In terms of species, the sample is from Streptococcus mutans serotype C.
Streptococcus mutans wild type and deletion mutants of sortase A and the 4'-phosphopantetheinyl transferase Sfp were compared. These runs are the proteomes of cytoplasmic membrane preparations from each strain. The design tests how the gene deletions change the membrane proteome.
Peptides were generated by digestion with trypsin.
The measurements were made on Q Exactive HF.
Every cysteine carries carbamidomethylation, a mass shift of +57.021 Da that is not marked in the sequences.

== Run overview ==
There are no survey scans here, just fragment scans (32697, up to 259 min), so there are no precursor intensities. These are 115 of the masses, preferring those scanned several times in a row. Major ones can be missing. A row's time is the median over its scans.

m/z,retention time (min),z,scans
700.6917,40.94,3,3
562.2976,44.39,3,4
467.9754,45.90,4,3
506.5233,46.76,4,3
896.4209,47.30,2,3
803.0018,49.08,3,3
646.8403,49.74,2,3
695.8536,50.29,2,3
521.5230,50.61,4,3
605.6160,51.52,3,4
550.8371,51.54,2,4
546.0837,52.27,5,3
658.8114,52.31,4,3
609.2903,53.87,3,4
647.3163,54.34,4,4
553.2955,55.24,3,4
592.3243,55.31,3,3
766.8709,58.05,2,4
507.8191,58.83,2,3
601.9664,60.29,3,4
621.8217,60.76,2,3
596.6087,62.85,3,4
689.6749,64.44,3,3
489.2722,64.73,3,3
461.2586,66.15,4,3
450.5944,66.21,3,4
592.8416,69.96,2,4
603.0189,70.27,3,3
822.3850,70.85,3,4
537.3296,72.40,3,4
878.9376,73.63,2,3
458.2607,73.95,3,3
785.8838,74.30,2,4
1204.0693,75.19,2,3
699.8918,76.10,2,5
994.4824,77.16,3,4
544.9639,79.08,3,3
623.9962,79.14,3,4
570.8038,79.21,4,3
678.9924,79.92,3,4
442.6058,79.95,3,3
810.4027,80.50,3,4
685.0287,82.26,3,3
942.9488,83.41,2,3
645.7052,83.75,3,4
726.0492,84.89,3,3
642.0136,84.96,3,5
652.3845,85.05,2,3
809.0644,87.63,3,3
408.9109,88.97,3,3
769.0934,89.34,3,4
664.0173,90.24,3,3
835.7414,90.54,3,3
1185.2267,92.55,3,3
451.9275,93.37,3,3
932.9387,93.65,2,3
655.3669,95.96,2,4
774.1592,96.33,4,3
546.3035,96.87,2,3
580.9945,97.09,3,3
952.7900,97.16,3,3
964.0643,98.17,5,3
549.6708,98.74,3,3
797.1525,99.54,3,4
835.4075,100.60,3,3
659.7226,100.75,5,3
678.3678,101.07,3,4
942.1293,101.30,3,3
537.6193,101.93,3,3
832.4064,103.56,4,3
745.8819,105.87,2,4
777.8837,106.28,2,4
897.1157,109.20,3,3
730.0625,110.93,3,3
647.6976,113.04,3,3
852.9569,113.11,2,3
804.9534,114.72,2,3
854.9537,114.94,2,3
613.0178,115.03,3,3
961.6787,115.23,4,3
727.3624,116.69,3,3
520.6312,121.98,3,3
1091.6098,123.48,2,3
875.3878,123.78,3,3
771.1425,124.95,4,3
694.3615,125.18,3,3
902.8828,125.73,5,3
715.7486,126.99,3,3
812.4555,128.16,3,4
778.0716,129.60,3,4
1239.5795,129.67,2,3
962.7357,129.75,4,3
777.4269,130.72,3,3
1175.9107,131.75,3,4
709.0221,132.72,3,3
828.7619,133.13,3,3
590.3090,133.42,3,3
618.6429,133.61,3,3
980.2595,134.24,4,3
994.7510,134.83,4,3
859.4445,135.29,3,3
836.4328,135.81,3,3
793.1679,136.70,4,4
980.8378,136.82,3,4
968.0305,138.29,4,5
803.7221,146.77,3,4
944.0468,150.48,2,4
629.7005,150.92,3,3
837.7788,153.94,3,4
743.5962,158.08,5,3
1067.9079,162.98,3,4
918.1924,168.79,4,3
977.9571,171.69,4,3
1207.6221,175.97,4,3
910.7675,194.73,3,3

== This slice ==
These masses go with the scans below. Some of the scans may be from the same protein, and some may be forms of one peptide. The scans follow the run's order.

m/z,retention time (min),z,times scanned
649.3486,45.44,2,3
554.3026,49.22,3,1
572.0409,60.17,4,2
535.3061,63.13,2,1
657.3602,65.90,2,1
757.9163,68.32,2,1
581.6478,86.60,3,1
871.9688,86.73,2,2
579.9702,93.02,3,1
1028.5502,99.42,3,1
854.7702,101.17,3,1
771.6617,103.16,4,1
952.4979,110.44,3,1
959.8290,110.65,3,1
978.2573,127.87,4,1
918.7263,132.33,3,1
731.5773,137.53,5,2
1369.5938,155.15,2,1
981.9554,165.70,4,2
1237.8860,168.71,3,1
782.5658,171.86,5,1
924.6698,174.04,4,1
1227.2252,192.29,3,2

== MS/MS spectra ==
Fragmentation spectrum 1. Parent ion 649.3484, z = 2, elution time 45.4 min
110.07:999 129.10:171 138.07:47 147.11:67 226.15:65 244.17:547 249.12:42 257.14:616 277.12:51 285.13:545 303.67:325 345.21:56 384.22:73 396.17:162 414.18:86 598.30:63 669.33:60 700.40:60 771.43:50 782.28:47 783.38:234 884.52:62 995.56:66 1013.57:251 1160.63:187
Match: HFELAANIGTPK, very high
From: Phosphoenolpyruvate-protein phosphotransferase (ptsI, P45595)
Interpreted peaks: imm. H at 110.07, y1-H2O+ at 129.10, y1+ at 147.11, y2-H2O+ at 226.15, y2+ at 244.17, int. FE-CO at 249.12, a2+ at 257.14, int. FE at 277.12, b2+ at 285.13, y3+ at 345.21, y4-H2O+ at 384.22, b3-H2O+ at 396.17, b3+ at 414.18, b5+ at 598.30, b6+ at 669.33, y7+ at 700.40, y8+ at 771.43, b7+ at 783.38, y9+ at 884.52, y10-H2O+ at 995.56, y10+ at 1013.57, y11+ at 1160.63

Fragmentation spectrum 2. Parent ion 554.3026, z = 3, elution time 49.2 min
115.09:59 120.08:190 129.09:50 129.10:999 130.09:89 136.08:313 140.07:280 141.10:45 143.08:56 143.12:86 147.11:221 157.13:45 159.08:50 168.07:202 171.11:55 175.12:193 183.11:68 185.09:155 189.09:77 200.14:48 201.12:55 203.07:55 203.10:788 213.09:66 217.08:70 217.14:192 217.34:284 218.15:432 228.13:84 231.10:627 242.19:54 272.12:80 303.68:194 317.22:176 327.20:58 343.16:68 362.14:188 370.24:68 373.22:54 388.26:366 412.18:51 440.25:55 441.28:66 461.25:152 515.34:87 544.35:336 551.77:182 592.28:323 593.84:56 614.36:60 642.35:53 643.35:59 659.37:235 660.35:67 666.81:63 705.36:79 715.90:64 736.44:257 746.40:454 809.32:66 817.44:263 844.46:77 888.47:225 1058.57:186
Match: TEMLKGIAASDGVAVAK, very high
From: Phosphoenolpyruvate-protein phosphotransferase (ptsI, P45595)
Interpreted peaks: int. AA-CO at 115.09, y1-H2O+ at 129.10, y1-NH3+ at 130.09, int. AA at 143.08, int. GI-CO at 143.12, y1+ at 147.11, int. AS at 159.08, int. GI at 171.11, y2-H2O+ at 200.14, y2-NH3+ at 201.12, int. SD at 203.07, a2+ at 203.10, b2-H2O+ at 213.09, y2+ at 218.15, int. GVA at 228.13, b2+ at 231.10, int. LK at 242.19, int. DGV at 272.12, y3+ at 317.22, int. GVAV at 327.20, int. DGVA at 343.16, b3+ at 362.14, y4-H2O+ at 370.24, int. MLK at 373.22, y4+ at 388.26, y6+ at 544.35, y13++ at 593.84, y7-NH3+ at 642.35, y7+ at 659.37, y15++ at 715.90, y8+ at 746.40, y9+ at 817.44, b8+ at 844.46, y10+ at 888.47, y12+ at 1058.57

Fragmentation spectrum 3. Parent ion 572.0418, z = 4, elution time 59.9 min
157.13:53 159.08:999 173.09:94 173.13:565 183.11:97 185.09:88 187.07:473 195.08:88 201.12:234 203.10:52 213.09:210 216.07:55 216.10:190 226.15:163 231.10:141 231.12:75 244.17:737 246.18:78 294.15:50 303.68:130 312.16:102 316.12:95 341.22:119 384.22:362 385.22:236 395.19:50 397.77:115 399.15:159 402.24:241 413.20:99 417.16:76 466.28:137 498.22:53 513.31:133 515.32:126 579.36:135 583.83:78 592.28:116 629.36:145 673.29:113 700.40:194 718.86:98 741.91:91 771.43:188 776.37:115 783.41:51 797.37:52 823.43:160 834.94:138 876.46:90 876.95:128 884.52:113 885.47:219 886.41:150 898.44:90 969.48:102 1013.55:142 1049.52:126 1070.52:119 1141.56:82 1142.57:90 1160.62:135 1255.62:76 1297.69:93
Compared with scan 1, this peptide measures about 987.46 Da heavier. The peaks in common include scan 1's y2+, y7+, y8+, y9+ and y11+.
Match: DAETVTADGKHFELAANIGTPK, very high
From: Phosphoenolpyruvate-protein phosphotransferase (ptsI, P45595)
Interpreted peaks: a2+ at 159.08, int. TA at 173.09, int. TV-CO at 173.13, int. TV-H2O at 183.11, b2+ at 187.07, int. TV at 201.12, int. ET-CO at 203.10, int. ET-H2O at 213.09, y2-H2O+ at 226.15, int. ET at 231.10, y2+ at 244.17, b3+ at 316.12, y4-H2O+ at 384.22, b4-H2O+ at 399.15, y4+ at 402.24, b4+ at 417.16, b5-H2O+ at 498.22, y5+ at 515.32, y6+ at 629.36, y7+ at 700.40, y14++ at 741.91, y8+ at 771.43, y16++ at 834.94, y17-H2O++ at 876.46, y17-NH3++ at 876.95, y9+ at 884.52, y17++ at 885.47, y11+ at 1160.62, y12+ at 1297.69

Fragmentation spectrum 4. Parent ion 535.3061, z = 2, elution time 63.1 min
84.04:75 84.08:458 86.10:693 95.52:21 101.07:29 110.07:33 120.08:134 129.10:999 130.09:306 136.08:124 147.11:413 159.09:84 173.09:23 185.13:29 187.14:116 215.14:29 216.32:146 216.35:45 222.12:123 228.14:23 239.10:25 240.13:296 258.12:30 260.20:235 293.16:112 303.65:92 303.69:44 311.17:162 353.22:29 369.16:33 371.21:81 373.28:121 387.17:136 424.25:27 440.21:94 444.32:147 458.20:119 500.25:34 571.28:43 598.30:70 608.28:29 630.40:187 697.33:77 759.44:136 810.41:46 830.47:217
Match: [Gln->pyro-Glu]-QKAEWALLK, very high
From: Phosphoenolpyruvate-protein phosphotransferase (ptsI, P45595)
Interpreted peaks: a1+ at 84.04, imm. K-NH3 at 84.08, imm. L/I at 86.10, imm. Q at 101.07, y1-H2O+ at 129.10, y1-NH3+ at 130.09, y1+ at 147.11, imm. W at 159.09, int. AL at 185.13, b2-H2O+ at 222.12, b2+ at 240.13, int. WA at 258.12, y2+ at 260.20, b3-H2O+ at 293.16, b3+ at 311.17, int. AEW-H2O at 369.16, int. WAL at 371.21, y3+ at 373.28, int. AEW at 387.17, b4+ at 440.21, y4+ at 444.32, int. AEWA at 458.20, int. EWAL at 500.25, b5-H2O+ at 608.28, y5+ at 630.40, b6+ at 697.33, y6+ at 759.44, b7+ at 810.41, y7+ at 830.47

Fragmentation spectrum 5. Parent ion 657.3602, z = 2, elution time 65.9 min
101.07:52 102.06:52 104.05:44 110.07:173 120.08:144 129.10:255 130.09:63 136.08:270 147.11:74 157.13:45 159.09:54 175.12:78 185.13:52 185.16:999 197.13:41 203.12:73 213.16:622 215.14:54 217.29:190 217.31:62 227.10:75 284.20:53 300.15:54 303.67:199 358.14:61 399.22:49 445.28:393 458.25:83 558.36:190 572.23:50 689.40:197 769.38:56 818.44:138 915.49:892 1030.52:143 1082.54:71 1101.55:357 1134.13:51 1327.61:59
Match: VLADPEMIGQIK, very high
From: Phosphoenolpyruvate-protein phosphotransferase (ptsI, P45595)
Interpreted peaks: imm. Q at 101.07, imm. E at 102.06, imm. M at 104.05, y1-H2O+ at 129.10, y1-NH3+ at 130.09, y1+ at 147.11, int. LA-CO at 157.13, int. LA at 185.13, a2+ at 185.16, b2+ at 213.16, int. PE at 227.10, b3+ at 284.20, int. LAD at 300.15, int. PEM at 358.14, b4+ at 399.22, y4+ at 445.28, y8++ at 458.25, y5+ at 558.36, y6+ at 689.40, y7+ at 818.44, y8+ at 915.49, y9+ at 1030.52, y10+ at 1101.55

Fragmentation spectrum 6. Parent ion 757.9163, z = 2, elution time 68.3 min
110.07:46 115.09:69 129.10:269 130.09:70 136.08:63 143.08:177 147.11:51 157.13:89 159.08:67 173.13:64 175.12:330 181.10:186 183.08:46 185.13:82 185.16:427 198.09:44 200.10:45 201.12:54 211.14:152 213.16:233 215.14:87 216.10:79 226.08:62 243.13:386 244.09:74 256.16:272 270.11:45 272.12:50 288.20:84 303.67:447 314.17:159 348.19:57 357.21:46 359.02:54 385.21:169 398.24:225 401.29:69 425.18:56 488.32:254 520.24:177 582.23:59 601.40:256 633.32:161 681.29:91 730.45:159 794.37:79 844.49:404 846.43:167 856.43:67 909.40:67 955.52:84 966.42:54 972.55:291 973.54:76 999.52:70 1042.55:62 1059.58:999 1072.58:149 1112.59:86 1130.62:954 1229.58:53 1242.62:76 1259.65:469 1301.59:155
Match: AALEASQNELSLIR, very high
From: Phosphoenolpyruvate-protein phosphotransferase (ptsI, P45595)
Interpreted peaks: a2+ at 115.09, b2+ at 143.08, int. AL-CO at 157.13, int. AS at 159.08, int. LS-CO at 173.13, y1+ at 175.12, int. AL at 185.13, int. SQ-H2O at 198.09, int. LS at 201.12, int. LE-CO at 215.14, int. SQ at 216.10, int. NE-H2O at 226.08, int. LE at 243.13, int. NE at 244.09, b3+ at 256.16, y2+ at 288.20, int. ALE at 314.17, a4+ at 357.21, b4+ at 385.21, y3+ at 401.29, y4+ at 488.32, y5+ at 601.40, y6+ at 730.45, y7+ at 844.49, y8-NH3+ at 955.52, y8+ at 972.55, y9-NH3+ at 1042.55, y9+ at 1059.58, y10-H2O+ at 1112.59, y10+ at 1130.62, y11-NH3+ at 1242.62, y11+ at 1259.65

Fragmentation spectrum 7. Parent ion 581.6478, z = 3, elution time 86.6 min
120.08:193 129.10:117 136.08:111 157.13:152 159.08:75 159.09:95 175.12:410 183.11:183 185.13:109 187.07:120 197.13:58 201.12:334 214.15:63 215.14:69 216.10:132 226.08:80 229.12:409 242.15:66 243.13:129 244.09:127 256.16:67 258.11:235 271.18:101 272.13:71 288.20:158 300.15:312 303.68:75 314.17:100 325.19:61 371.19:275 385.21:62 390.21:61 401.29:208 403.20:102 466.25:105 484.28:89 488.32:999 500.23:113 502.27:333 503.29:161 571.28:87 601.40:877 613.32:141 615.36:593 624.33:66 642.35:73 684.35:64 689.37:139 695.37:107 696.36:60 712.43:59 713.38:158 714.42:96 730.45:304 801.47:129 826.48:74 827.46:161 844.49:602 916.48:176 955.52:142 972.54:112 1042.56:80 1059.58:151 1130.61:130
Compared with scan 6, the neutral mass is about 228.10 Da heavier. Shared peaks include that scan's y3+, y4+, y5+, y6+, y7+, y8+, y9+ and y10+. Moved by the same mass: scan 6's b2+ to 371.19 (b4+ here), b3+ to 484.28 (b5+ here), b4+ to 613.32 (b6+ here).
Match: LDAALEASQNELSLIR, very high
From: Phosphoenolpyruvate-protein phosphotransferase (ptsI, P45595)
Interpreted peaks: int. AL-CO at 157.13, int. AS at 159.08, y1+ at 175.12, int. AL at 185.13, int. DA at 187.07, a2+ at 201.12, int. LE-CO at 215.14, int. SQ at 216.10, int. NE-H2O at 226.08, b2+ at 229.12, int. LE at 243.13, int. NE at 244.09, int. AAL at 256.16, int. DAA at 258.11, y2-NH3+ at 271.18, y2+ at 288.20, b3+ at 300.15, int. ALE at 314.17, b4+ at 371.19, int. AALE at 385.21, y3+ at 401.29, b5+ at 484.28, y4+ at 488.32, y5+ at 601.40, b6+ at 613.32, b7+ at 684.35, y6-H2O+ at 712.43, y13-H2O++ at 713.38, y6+ at 730.45, y7-H2O+ at 826.48, y7-NH3+ at 827.46, y7+ at 844.49, y8-NH3+ at 955.52, y8+ at 972.54, y9-NH3+ at 1042.56, y9+ at 1059.58, y10+ at 1130.61

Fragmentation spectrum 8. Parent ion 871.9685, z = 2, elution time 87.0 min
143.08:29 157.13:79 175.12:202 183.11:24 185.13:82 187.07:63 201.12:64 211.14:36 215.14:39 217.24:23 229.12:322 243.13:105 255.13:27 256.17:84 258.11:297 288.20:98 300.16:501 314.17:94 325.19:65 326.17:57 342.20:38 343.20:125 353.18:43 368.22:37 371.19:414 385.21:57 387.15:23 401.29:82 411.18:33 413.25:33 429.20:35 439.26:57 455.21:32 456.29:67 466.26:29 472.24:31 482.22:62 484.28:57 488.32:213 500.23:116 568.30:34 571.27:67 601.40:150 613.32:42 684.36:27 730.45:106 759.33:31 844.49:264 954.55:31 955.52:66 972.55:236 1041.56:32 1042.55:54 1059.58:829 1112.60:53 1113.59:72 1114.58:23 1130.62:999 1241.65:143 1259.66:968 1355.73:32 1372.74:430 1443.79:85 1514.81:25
Same neutral mass as scan 7, at another charge and at about the same time. Recurring here: that scan's y3+, y4+, y5+, y6+, y7+, y8+, y9+ and y10+.
Match: LDAALEASQNELSLIR, very high
From: Phosphoenolpyruvate-protein phosphotransferase (ptsI, P45595)
Interpreted peaks: int. AA at 143.08, int. AL-CO at 157.13, y1+ at 175.12, int. AL at 185.13, int. DA at 187.07, a2+ at 201.12, int. LE-CO at 215.14, b2+ at 229.12, int. LE at 243.13, int. AAL at 256.17, int. DAA at 258.11, y2+ at 288.20, b3+ at 300.16, int. ALE at 314.17, a4+ at 343.20, b4-H2O+ at 353.18, b4+ at 371.19, int. AALE at 385.21, y3+ at 401.29, b5+ at 484.28, y4+ at 488.32, y5+ at 601.40, b6+ at 613.32, b7+ at 684.36, y6+ at 730.45, y7+ at 844.49, y8-NH3+ at 955.52, y8+ at 972.55, y9-NH3+ at 1042.55, y9+ at 1059.58, y10-H2O+ at 1112.60, y10-NH3+ at 1113.59, y10+ at 1130.62, y11-H2O+ at 1241.65, y11+ at 1259.66, y12-NH3+ at 1355.73, y12+ at 1372.74, y13+ at 1443.79, y14+ at 1514.81

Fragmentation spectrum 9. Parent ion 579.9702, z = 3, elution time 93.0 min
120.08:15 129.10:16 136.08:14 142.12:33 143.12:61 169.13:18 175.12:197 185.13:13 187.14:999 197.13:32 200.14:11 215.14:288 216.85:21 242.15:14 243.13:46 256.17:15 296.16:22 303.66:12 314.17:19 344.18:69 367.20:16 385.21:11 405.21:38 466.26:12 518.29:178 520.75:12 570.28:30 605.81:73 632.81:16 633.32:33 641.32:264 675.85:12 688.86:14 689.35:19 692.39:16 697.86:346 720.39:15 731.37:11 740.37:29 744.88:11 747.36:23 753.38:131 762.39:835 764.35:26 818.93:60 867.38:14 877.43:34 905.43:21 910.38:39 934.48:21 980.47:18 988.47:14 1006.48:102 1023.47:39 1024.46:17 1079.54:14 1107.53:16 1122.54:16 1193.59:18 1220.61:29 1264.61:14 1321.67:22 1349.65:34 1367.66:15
Match: unknown

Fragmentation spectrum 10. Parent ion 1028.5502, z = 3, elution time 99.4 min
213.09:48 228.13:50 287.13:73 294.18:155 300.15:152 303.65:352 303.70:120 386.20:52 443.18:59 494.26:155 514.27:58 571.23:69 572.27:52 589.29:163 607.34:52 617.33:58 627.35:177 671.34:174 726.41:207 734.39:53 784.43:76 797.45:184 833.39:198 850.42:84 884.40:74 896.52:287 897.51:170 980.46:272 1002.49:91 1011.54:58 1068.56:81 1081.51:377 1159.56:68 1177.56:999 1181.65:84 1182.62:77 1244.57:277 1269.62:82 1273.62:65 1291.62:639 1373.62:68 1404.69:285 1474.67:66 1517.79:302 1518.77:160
Match: VKNGDIVAVN[Deamidated]GITGQVIINPTEDQIAEFK, very high
From: Phosphoenolpyruvate-protein phosphotransferase (ptsI, P45595)
Interpreted peaks: int. QV at 228.13, int. TGQ at 287.13, y2+ at 294.18, int. TGQV at 386.20, int. PTED at 443.18, y4+ at 494.26, int. PTEDQ at 571.23, y10++ at 589.29, y5+ at 607.34, b6+ at 627.35, b7+ at 726.41, b15++ at 734.39, b8+ at 797.45, y7-NH3+ at 833.39, y7+ at 850.42, b9+ at 896.52, b10+ at 1011.54, b11+ at 1068.56, y10-H2O+ at 1159.56, y10+ at 1177.56, b12+ at 1181.65, y11-H2O+ at 1273.62, y11+ at 1291.62, y12+ at 1404.69, y13+ at 1517.79

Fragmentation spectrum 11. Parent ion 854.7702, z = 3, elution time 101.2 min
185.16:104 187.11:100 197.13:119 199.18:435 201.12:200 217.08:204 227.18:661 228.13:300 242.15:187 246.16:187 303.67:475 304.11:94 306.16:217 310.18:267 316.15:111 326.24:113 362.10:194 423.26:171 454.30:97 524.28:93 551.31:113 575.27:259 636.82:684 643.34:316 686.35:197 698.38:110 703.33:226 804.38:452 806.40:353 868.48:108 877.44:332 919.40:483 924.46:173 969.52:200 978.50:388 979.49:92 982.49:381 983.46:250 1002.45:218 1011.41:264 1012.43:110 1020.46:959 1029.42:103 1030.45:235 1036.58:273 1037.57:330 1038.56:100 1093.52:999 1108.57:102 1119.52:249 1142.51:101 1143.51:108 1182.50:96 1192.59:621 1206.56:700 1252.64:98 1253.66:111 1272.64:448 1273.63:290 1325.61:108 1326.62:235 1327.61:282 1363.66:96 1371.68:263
Match: LLVQPDLTFETVSVTDTQAEEAR, very high
From: Phosphoenolpyruvate-protein phosphotransferase (ptsI, P45595)
Interpreted peaks: a2+ at 199.18, b2+ at 227.18, y2+ at 246.16, int. VTD at 316.15, b3+ at 326.24, b4+ at 454.30, y5+ at 575.27, y6+ at 703.33, y7+ at 804.38, y8+ at 919.40, y9-H2O+ at 1002.45, y9+ at 1020.46, y10+ at 1119.52, y11+ at 1206.56

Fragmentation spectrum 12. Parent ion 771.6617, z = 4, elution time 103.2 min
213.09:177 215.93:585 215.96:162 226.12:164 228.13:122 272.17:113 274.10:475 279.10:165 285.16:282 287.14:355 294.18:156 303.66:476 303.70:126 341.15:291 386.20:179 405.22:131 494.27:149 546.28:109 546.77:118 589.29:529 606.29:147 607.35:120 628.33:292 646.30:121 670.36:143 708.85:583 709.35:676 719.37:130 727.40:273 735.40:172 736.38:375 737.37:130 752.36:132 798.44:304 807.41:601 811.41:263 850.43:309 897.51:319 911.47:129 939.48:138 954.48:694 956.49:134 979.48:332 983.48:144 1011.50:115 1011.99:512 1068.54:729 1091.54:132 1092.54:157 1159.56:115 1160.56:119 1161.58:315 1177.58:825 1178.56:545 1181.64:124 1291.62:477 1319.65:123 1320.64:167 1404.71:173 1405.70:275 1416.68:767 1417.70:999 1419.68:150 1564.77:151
Same neutral mass as scan 10, at another charge, but 4 min later. A modification may sit on another residue here, which would move the fragments between the two sites. The peaks in common include scan 10's y2+, y4+, y5+, y7+, y10+, y10++, y11+ and y12+.
Match: VKN[Deamidated]GDIVAVNGITGQVIINPTEDQIAEFK, high
From: Phosphoenolpyruvate-protein phosphotransferase (ptsI, P45595)
Interpreted peaks: int. AVN at 285.16, int. TGQ at 287.14, y2+ at 294.18, int. NGIT at 386.20, y3-H2O+ at 405.22, y4+ at 494.27, y10++ at 589.29, y5+ at 607.35, b6+ at 628.33, y11++ at 646.30, b14++ at 670.36, b7+ at 727.40, y6+ at 735.40, b8+ at 798.44, y7+ at 850.43, b9+ at 897.51, y8+ at 979.48, y10-H2O+ at 1159.56, y10-NH3+ at 1160.56, y10+ at 1177.58, b12+ at 1181.64, y11+ at 1291.62, y12+ at 1404.71, y12+ isotope at 1405.70

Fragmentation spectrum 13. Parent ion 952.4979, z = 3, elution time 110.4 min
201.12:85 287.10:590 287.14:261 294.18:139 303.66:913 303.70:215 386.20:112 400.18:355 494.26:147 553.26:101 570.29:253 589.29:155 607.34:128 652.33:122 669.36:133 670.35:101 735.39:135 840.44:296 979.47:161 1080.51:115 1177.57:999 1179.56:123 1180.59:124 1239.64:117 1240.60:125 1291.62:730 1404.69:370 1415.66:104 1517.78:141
Relative to scan 12, the neutral mass is about 228.15 Da lighter. Recurring here: scan 12's y4+, y5+, y6+, y8+, y10+, y10++, y11+ and y12+. Shifted by that mass: scan 12's b6+ to 400.18 (b4+ here), b8+ to 570.29 (b6+ here), b9+ to 669.36 (b7+ here).
Match: NGDIVAVNGITGQVIINPTEDQIAEFK, very high
From: Phosphoenolpyruvate-protein phosphotransferase (ptsI, P45595)
Interpreted peaks: b3+ at 287.10, int. TGQ at 287.14, y2+ at 294.18, int. NGIT at 386.20, b4+ at 400.18, y4+ at 494.26, b6-NH3+ at 553.26, b6+ at 570.29, y10++ at 589.29, y5+ at 607.34, b7-NH3+ at 652.33, b7+ at 669.36, y6+ at 735.39, y8+ at 979.47, y9+ at 1080.51, y10+ at 1177.57, b13+ at 1239.64, y11+ at 1291.62, y12+ at 1404.69, y13+ at 1517.78

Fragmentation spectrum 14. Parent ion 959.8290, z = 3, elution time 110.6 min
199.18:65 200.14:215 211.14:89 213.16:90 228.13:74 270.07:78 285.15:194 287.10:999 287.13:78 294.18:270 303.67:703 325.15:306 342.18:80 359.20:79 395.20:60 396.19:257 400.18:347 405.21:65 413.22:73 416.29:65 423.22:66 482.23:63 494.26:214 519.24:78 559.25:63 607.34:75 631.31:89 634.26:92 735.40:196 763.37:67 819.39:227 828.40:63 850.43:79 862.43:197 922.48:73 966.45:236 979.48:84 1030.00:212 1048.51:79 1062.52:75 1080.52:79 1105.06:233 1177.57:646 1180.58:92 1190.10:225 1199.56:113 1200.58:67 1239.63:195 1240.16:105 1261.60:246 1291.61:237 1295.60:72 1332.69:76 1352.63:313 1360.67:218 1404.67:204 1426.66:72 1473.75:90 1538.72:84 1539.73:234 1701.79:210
Match: not identified

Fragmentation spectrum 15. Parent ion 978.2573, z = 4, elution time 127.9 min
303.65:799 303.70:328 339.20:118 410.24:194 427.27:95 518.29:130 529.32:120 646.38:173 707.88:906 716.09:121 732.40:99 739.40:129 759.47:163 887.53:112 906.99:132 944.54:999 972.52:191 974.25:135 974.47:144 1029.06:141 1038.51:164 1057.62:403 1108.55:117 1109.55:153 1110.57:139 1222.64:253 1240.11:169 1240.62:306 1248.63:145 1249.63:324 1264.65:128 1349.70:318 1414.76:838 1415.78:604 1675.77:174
Match: QKAVDTLGEEAAAVFDAHLMVLADPEMIGQIKETIR, high
From: Phosphoenolpyruvate-protein phosphotransferase (ptsI, P45595)
Interpreted peaks: b4-NH3+ at 410.24, b4+ at 427.27, y4+ at 518.29, y9++ at 529.32, y5+ at 646.38, y12++ at 707.88, b7-NH3+ at 739.40, y6+ at 759.47, y7+ at 887.53, y16++ at 906.99, y8+ at 944.54, y17++ at 972.52, y18++ at 1029.06, y9+ at 1057.62, b24-NH3++ at 1240.11, b24++ at 1248.63, y12+ at 1414.76

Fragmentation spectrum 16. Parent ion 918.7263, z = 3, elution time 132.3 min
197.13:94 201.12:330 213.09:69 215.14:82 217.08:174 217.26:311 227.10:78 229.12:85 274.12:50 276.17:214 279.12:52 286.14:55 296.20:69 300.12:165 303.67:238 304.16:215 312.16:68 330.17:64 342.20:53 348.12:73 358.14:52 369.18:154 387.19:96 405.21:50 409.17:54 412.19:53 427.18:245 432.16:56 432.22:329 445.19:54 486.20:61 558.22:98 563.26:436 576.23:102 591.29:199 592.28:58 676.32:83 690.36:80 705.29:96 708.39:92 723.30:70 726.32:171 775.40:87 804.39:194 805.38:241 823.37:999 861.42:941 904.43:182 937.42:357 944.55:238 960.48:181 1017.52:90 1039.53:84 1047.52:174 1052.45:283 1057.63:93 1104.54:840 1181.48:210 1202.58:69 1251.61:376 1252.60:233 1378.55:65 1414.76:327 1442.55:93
Match: EVTDMFVTLFENM[Oxidation]EDNPYMQER, very high
From: Phosphoenolpyruvate-protein phosphotransferase (ptsI, P45595)
Interpreted peaks: a2+ at 201.12, b2+ at 229.12, y2+ at 304.16, b3-H2O+ at 312.16, b3+ at 330.17, int. TDM at 348.12, y6++ at 412.19, b4-H2O+ at 427.18, y3+ at 432.22, b4+ at 445.19, b5-H2O+ at 558.22, y4+ at 563.26, b5+ at 576.23, b6-H2O+ at 705.29, b6+ at 723.30, y5+ at 726.32, y6-H2O+ at 805.38, y6+ at 823.37, y7+ at 937.42, y8+ at 1052.45, y9+ at 1181.48, y11+ at 1442.55
Another precursor seems to contribute: IVDGYQVELPDSWFGSVGNVWETR, charge 3, m/z 918.44; its peaks: y2+ at 276.17, y4+ at 591.29, b6+ at 676.32, y5+ at 690.36, b7+ at 775.40, y7+ at 861.42, y8+ at 960.48, b9+ at 1017.52, y9+ at 1047.52, y10+ at 1104.54, y11+ at 1251.61

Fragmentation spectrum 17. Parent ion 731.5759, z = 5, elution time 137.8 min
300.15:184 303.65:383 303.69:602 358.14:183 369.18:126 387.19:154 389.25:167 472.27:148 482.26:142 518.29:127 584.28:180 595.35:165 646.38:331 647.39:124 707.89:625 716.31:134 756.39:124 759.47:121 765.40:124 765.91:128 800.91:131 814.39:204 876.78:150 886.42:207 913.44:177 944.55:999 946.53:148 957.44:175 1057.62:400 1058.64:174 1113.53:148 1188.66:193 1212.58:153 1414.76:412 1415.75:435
Relative to scan 15, this peptide measures about 256.16 Da lighter. Recurring here: that scan's y4+, y5+, y6+, y8+, y9+, y12+ and y12++.
Match: AVDTLGEEAAAVFDAHLMVLADPEMIGQIKETIR, high
From: Phosphoenolpyruvate-protein phosphotransferase (ptsI, P45595)
Interpreted peaks: int. LGE at 300.15, int. PEM at 358.14, b4-H2O+ at 369.18, b4+ at 387.19, y3+ at 389.25, y12+++ at 472.27, b5-H2O+ at 482.26, y4+ at 518.29, y5+ at 646.38, y12++ at 707.89, y13-H2O++ at 756.39, y6+ at 759.47, y13++ at 765.40, y13++ isotope at 765.91, y14++ at 800.91, b9+ at 886.42, y8+ at 944.55, b10+ at 957.44, y9+ at 1057.62, y10+ at 1188.66, y12+ at 1414.76

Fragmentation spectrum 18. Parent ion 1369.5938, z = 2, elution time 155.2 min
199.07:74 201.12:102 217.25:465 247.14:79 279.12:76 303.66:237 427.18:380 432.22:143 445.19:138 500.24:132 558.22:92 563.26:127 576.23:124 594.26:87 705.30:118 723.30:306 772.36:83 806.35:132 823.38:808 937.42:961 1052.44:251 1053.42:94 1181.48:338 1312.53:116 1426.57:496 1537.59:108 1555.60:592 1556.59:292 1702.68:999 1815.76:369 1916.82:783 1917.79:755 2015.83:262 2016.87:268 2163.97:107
Relative to scan 16, the neutral mass is about 15.98 Da lighter. Recurring here: that scan's b5+, b6+, y3+, y4+, y6+, y7+, y8+ and y9+. Moved by the same mass: that scan's y11+ to 1426.57.
Match: EVTDMFVTLFENMEDNPYMQER, very high
From: Phosphoenolpyruvate-protein phosphotransferase (ptsI, P45595)
Interpreted peaks: a2+ at 201.12, int. FV at 247.14, int. MF at 279.12, b4-H2O+ at 427.18, y3+ at 432.22, b4+ at 445.19, b5-H2O+ at 558.22, y4+ at 563.26, b5+ at 576.23, b6-H2O+ at 705.30, b6+ at 723.30, y6-NH3+ at 806.35, y6+ at 823.38, y7+ at 937.42, y8+ at 1052.44, y9+ at 1181.48, y10+ at 1312.53, y11+ at 1426.57, y12-H2O+ at 1537.59, y12+ at 1555.60, y13+ at 1702.68, y14+ at 1815.76, y15+ at 1916.82

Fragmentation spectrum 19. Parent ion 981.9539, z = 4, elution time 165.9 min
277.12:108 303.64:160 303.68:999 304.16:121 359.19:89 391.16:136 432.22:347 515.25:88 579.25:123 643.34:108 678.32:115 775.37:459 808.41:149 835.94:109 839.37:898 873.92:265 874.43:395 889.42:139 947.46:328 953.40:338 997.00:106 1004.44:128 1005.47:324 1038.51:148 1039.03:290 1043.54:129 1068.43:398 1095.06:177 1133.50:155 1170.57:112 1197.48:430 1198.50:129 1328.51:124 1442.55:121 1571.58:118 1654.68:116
Against scan 16, this peptide measures about 1170.63 Da heavier. The peaks in common include scan 16's y2+, y3+ and y11+.
Match: TKEVNAESALKEVTDMFVTLFENMEDNPYM[Oxidation]QER, very high
From: Phosphoenolpyruvate-protein phosphotransferase (ptsI, P45595)
Interpreted peaks: int. FE at 277.12, y2+ at 304.16, b3+ at 359.19, int. FEN at 391.16, y3+ at 432.22, y4-CH4SO+ at 515.25, y4+ at 579.25, b6+ at 643.34, y5-CH4SO+ at 678.32, y6-CH4SO+ at 775.37, b15++ at 808.41, y6+ at 839.37, b16++ at 873.92, b17++ at 947.46, y7+ at 953.40, b18++ at 997.00, y8-CH4SO+ at 1004.44, b19-H2O++ at 1038.51, b19-NH3++ at 1039.03, b10+ at 1043.54, y8+ at 1068.43, b20-H2O++ at 1095.06, y9+ at 1197.48, y10+ at 1328.51, y11+ at 1442.55, y12+ at 1571.58, y13-CH4SO+ at 1654.68

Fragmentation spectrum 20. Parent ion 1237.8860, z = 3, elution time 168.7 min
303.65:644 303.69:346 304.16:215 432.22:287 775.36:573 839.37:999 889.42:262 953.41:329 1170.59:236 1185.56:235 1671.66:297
Match: EVNAESALKEVTDMFVTLFENM[Oxidation]EDNPYM[Oxidation]QER, very low; else EVNAESALKEVTDM[Oxidation]FVTLFENMEDNPYM[Oxidation]QER, very low
Same sequence; the site is what is uncertain.
From: Phosphoenolpyruvate-protein phosphotransferase (ptsI, P45595), if the peptide is right
Interpreted peaks under the best match: y2+ at 304.16, y3+ at 432.22, y6+ at 839.37, y7-CH4SO+ at 889.42, y7+ at 953.41, b11+ at 1170.59

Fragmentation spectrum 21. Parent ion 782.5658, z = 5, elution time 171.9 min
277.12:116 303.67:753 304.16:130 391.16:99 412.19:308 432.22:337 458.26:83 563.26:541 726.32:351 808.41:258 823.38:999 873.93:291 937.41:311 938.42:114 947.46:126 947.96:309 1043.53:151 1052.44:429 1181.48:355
Compared with scan 19, the neutral mass is about 15.99 Da lighter. Recurring here: scan 19's b10+, b15++, b16++, b17++, y2+ and y3+. Moved by the same mass: scan 19's y4+ to 563.26, y6+ to 823.38, y7+ to 937.41, y8+ to 1052.44, y9+ to 1181.48.
Match: TKEVNAESALKEVTDMFVTLFENMEDNPYMQER, high
From: Phosphoenolpyruvate-protein phosphotransferase (ptsI, P45595)
Interpreted peaks: int. FE at 277.12, y2+ at 304.16, int. FEN at 391.16, y6++ at 412.19, y3+ at 432.22, b4+ at 458.26, y4+ at 563.26, y5+ at 726.32, b15++ at 808.41, y6+ at 823.38, b16++ at 873.93, y7+ at 937.41, b17++ at 947.46, b10+ at 1043.53, y8+ at 1052.44, y9+ at 1181.48

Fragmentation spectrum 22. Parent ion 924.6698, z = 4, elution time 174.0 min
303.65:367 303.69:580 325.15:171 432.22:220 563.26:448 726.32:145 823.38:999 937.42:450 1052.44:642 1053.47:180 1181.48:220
Match: EVNAESALKEVTDM[Oxidation]FVTLFENMEDNPYMQER, very low; else EVNAESALKEVTDMFVTLFENM[Oxidation]EDNPYMQER, very low
Same sequence; the site is what is uncertain.
From: Phosphoenolpyruvate-protein phosphotransferase (ptsI, P45595), if the peptide is right
Interpreted peaks under the best match: b3-H2O+ at 325.15, y3+ at 432.22, y4+ at 563.26, y5+ at 726.32, y6+ at 823.38, y7+ at 937.42, y8+ at 1052.44, y9+ at 1181.48

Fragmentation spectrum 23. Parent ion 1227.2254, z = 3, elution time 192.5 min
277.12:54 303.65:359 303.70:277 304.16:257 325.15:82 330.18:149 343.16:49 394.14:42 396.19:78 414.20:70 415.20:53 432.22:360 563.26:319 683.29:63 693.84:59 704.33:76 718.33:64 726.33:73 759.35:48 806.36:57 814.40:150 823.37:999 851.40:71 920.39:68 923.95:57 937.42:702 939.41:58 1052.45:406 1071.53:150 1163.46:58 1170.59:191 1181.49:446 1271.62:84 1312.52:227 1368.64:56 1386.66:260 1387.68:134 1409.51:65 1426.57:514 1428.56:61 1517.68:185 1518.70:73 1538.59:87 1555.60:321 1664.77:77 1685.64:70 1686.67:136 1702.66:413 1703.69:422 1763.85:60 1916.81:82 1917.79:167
Against scan 21, this peptide measures about 229.14 Da lighter. Recurring here: that scan's y2+, y3+, y4+, y5+, y6+, y7+, y8+ and y9+. Shifted by that mass, divided by the ion's charge: that scan's b10+ to 814.40 (b8+ here), b15++ to 693.84 (b13++ here), b16++ to 759.35 (b14++ here).
Match: EVNAESALKEVTDMFVTLFENMEDNPYMQER, very high
From: Phosphoenolpyruvate-protein phosphotransferase (ptsI, P45595)
Interpreted peaks: int. FE at 277.12, y2+ at 304.16, b3-H2O+ at 325.15, b3+ at 343.16, int. DMF at 394.14, b4-H2O+ at 396.19, b4+ at 414.20, y3-NH3+ at 415.20, y3+ at 432.22, y4+ at 563.26, b7-H2O+ at 683.29, b13++ at 693.84, y5+ at 726.33, b14++ at 759.35, y6-NH3+ at 806.36, b8+ at 814.40, y6+ at 823.37, y7-NH3+ at 920.39, b17-H2O++ at 923.95, y7+ at 937.42, y8+ at 1052.45, b10+ at 1071.53, y9-H2O+ at 1163.46, b11+ at 1170.59, y9+ at 1181.49, y10+ at 1312.52, b13-H2O+ at 1368.64, b13+ at 1386.66, y11+ at 1426.57, y12-NH3+ at 1538.59, y12+ at 1555.60, b15+ at 1664.77, y13-NH3+ at 1685.64, y13+ at 1702.66, b16+ at 1763.85, y15+ at 1916.81

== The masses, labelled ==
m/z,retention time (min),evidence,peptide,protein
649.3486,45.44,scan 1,HFELAANIGTPK,ptsI
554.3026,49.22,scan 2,TEMLKGIAASDGVAVAK,ptsI
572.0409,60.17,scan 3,DAETVTADGKHFELAANIGTPK,ptsI
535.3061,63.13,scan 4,[Gln->pyro-Glu]-QKAEWALLK,ptsI
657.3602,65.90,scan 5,VLADPEMIGQIK,ptsI
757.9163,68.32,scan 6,AALEASQNELSLIR,ptsI
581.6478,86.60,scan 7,LDAALEASQNELSLIR,ptsI
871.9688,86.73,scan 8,LDAALEASQNELSLIR,ptsI
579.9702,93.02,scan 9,unknown,-
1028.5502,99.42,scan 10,VKNGDIVAVN[Deamidated]GITGQVIINPTEDQIAEFK,ptsI
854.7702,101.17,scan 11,LLVQPDLTFETVSVTDTQAEEAR,ptsI
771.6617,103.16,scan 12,VKN[Deamidated]GDIVAVNGITGQVIINPTEDQIAEFK,ptsI
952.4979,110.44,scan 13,NGDIVAVNGITGQVIINPTEDQIAEFK,ptsI
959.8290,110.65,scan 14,unknown,-
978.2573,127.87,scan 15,QKAVDTLGEEAAAVFDAHLMVLADPEMIGQIKETIR,ptsI
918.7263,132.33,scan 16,EVTDMFVTLFENM[Oxidation]EDNPYMQER,ptsI
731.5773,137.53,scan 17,AVDTLGEEAAAVFDAHLMVLADPEMIGQIKETIR,ptsI
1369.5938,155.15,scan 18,EVTDMFVTLFENMEDNPYMQER,ptsI
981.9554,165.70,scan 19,TKEVNAESALKEVTDMFVTLFENMEDNPYM[Oxidation]QER,ptsI
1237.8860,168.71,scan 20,EVNAESALKEVTDMFVTLFENM[Oxidation]EDNPYM[Oxidation]QER (only a guess),"ptsI, if the peptide is right"
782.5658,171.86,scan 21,TKEVNAESALKEVTDMFVTLFENMEDNPYMQER,ptsI
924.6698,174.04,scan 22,EVNAESALKEVTDM[Oxidation]FVTLFENMEDNPYMQER (only a guess),"ptsI, if the peptide is right"
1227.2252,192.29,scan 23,EVNAESALKEVTDMFVTLFENMEDNPYMQER,ptsI

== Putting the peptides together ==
- Scans 1, 2, 3, 4, 5, 6, 7, 8, 10, 11, 12, 13, 15, 16, 17, 18, 19, 21 and 23: 15 peptides of Phosphoenolpyruvate-protein phosphotransferase (ptsI, P45595). These scans cover residues 2-18, 21-128, 214-242 and 251-281 of its 577 residues. Scans 20 and 22 may belong here too.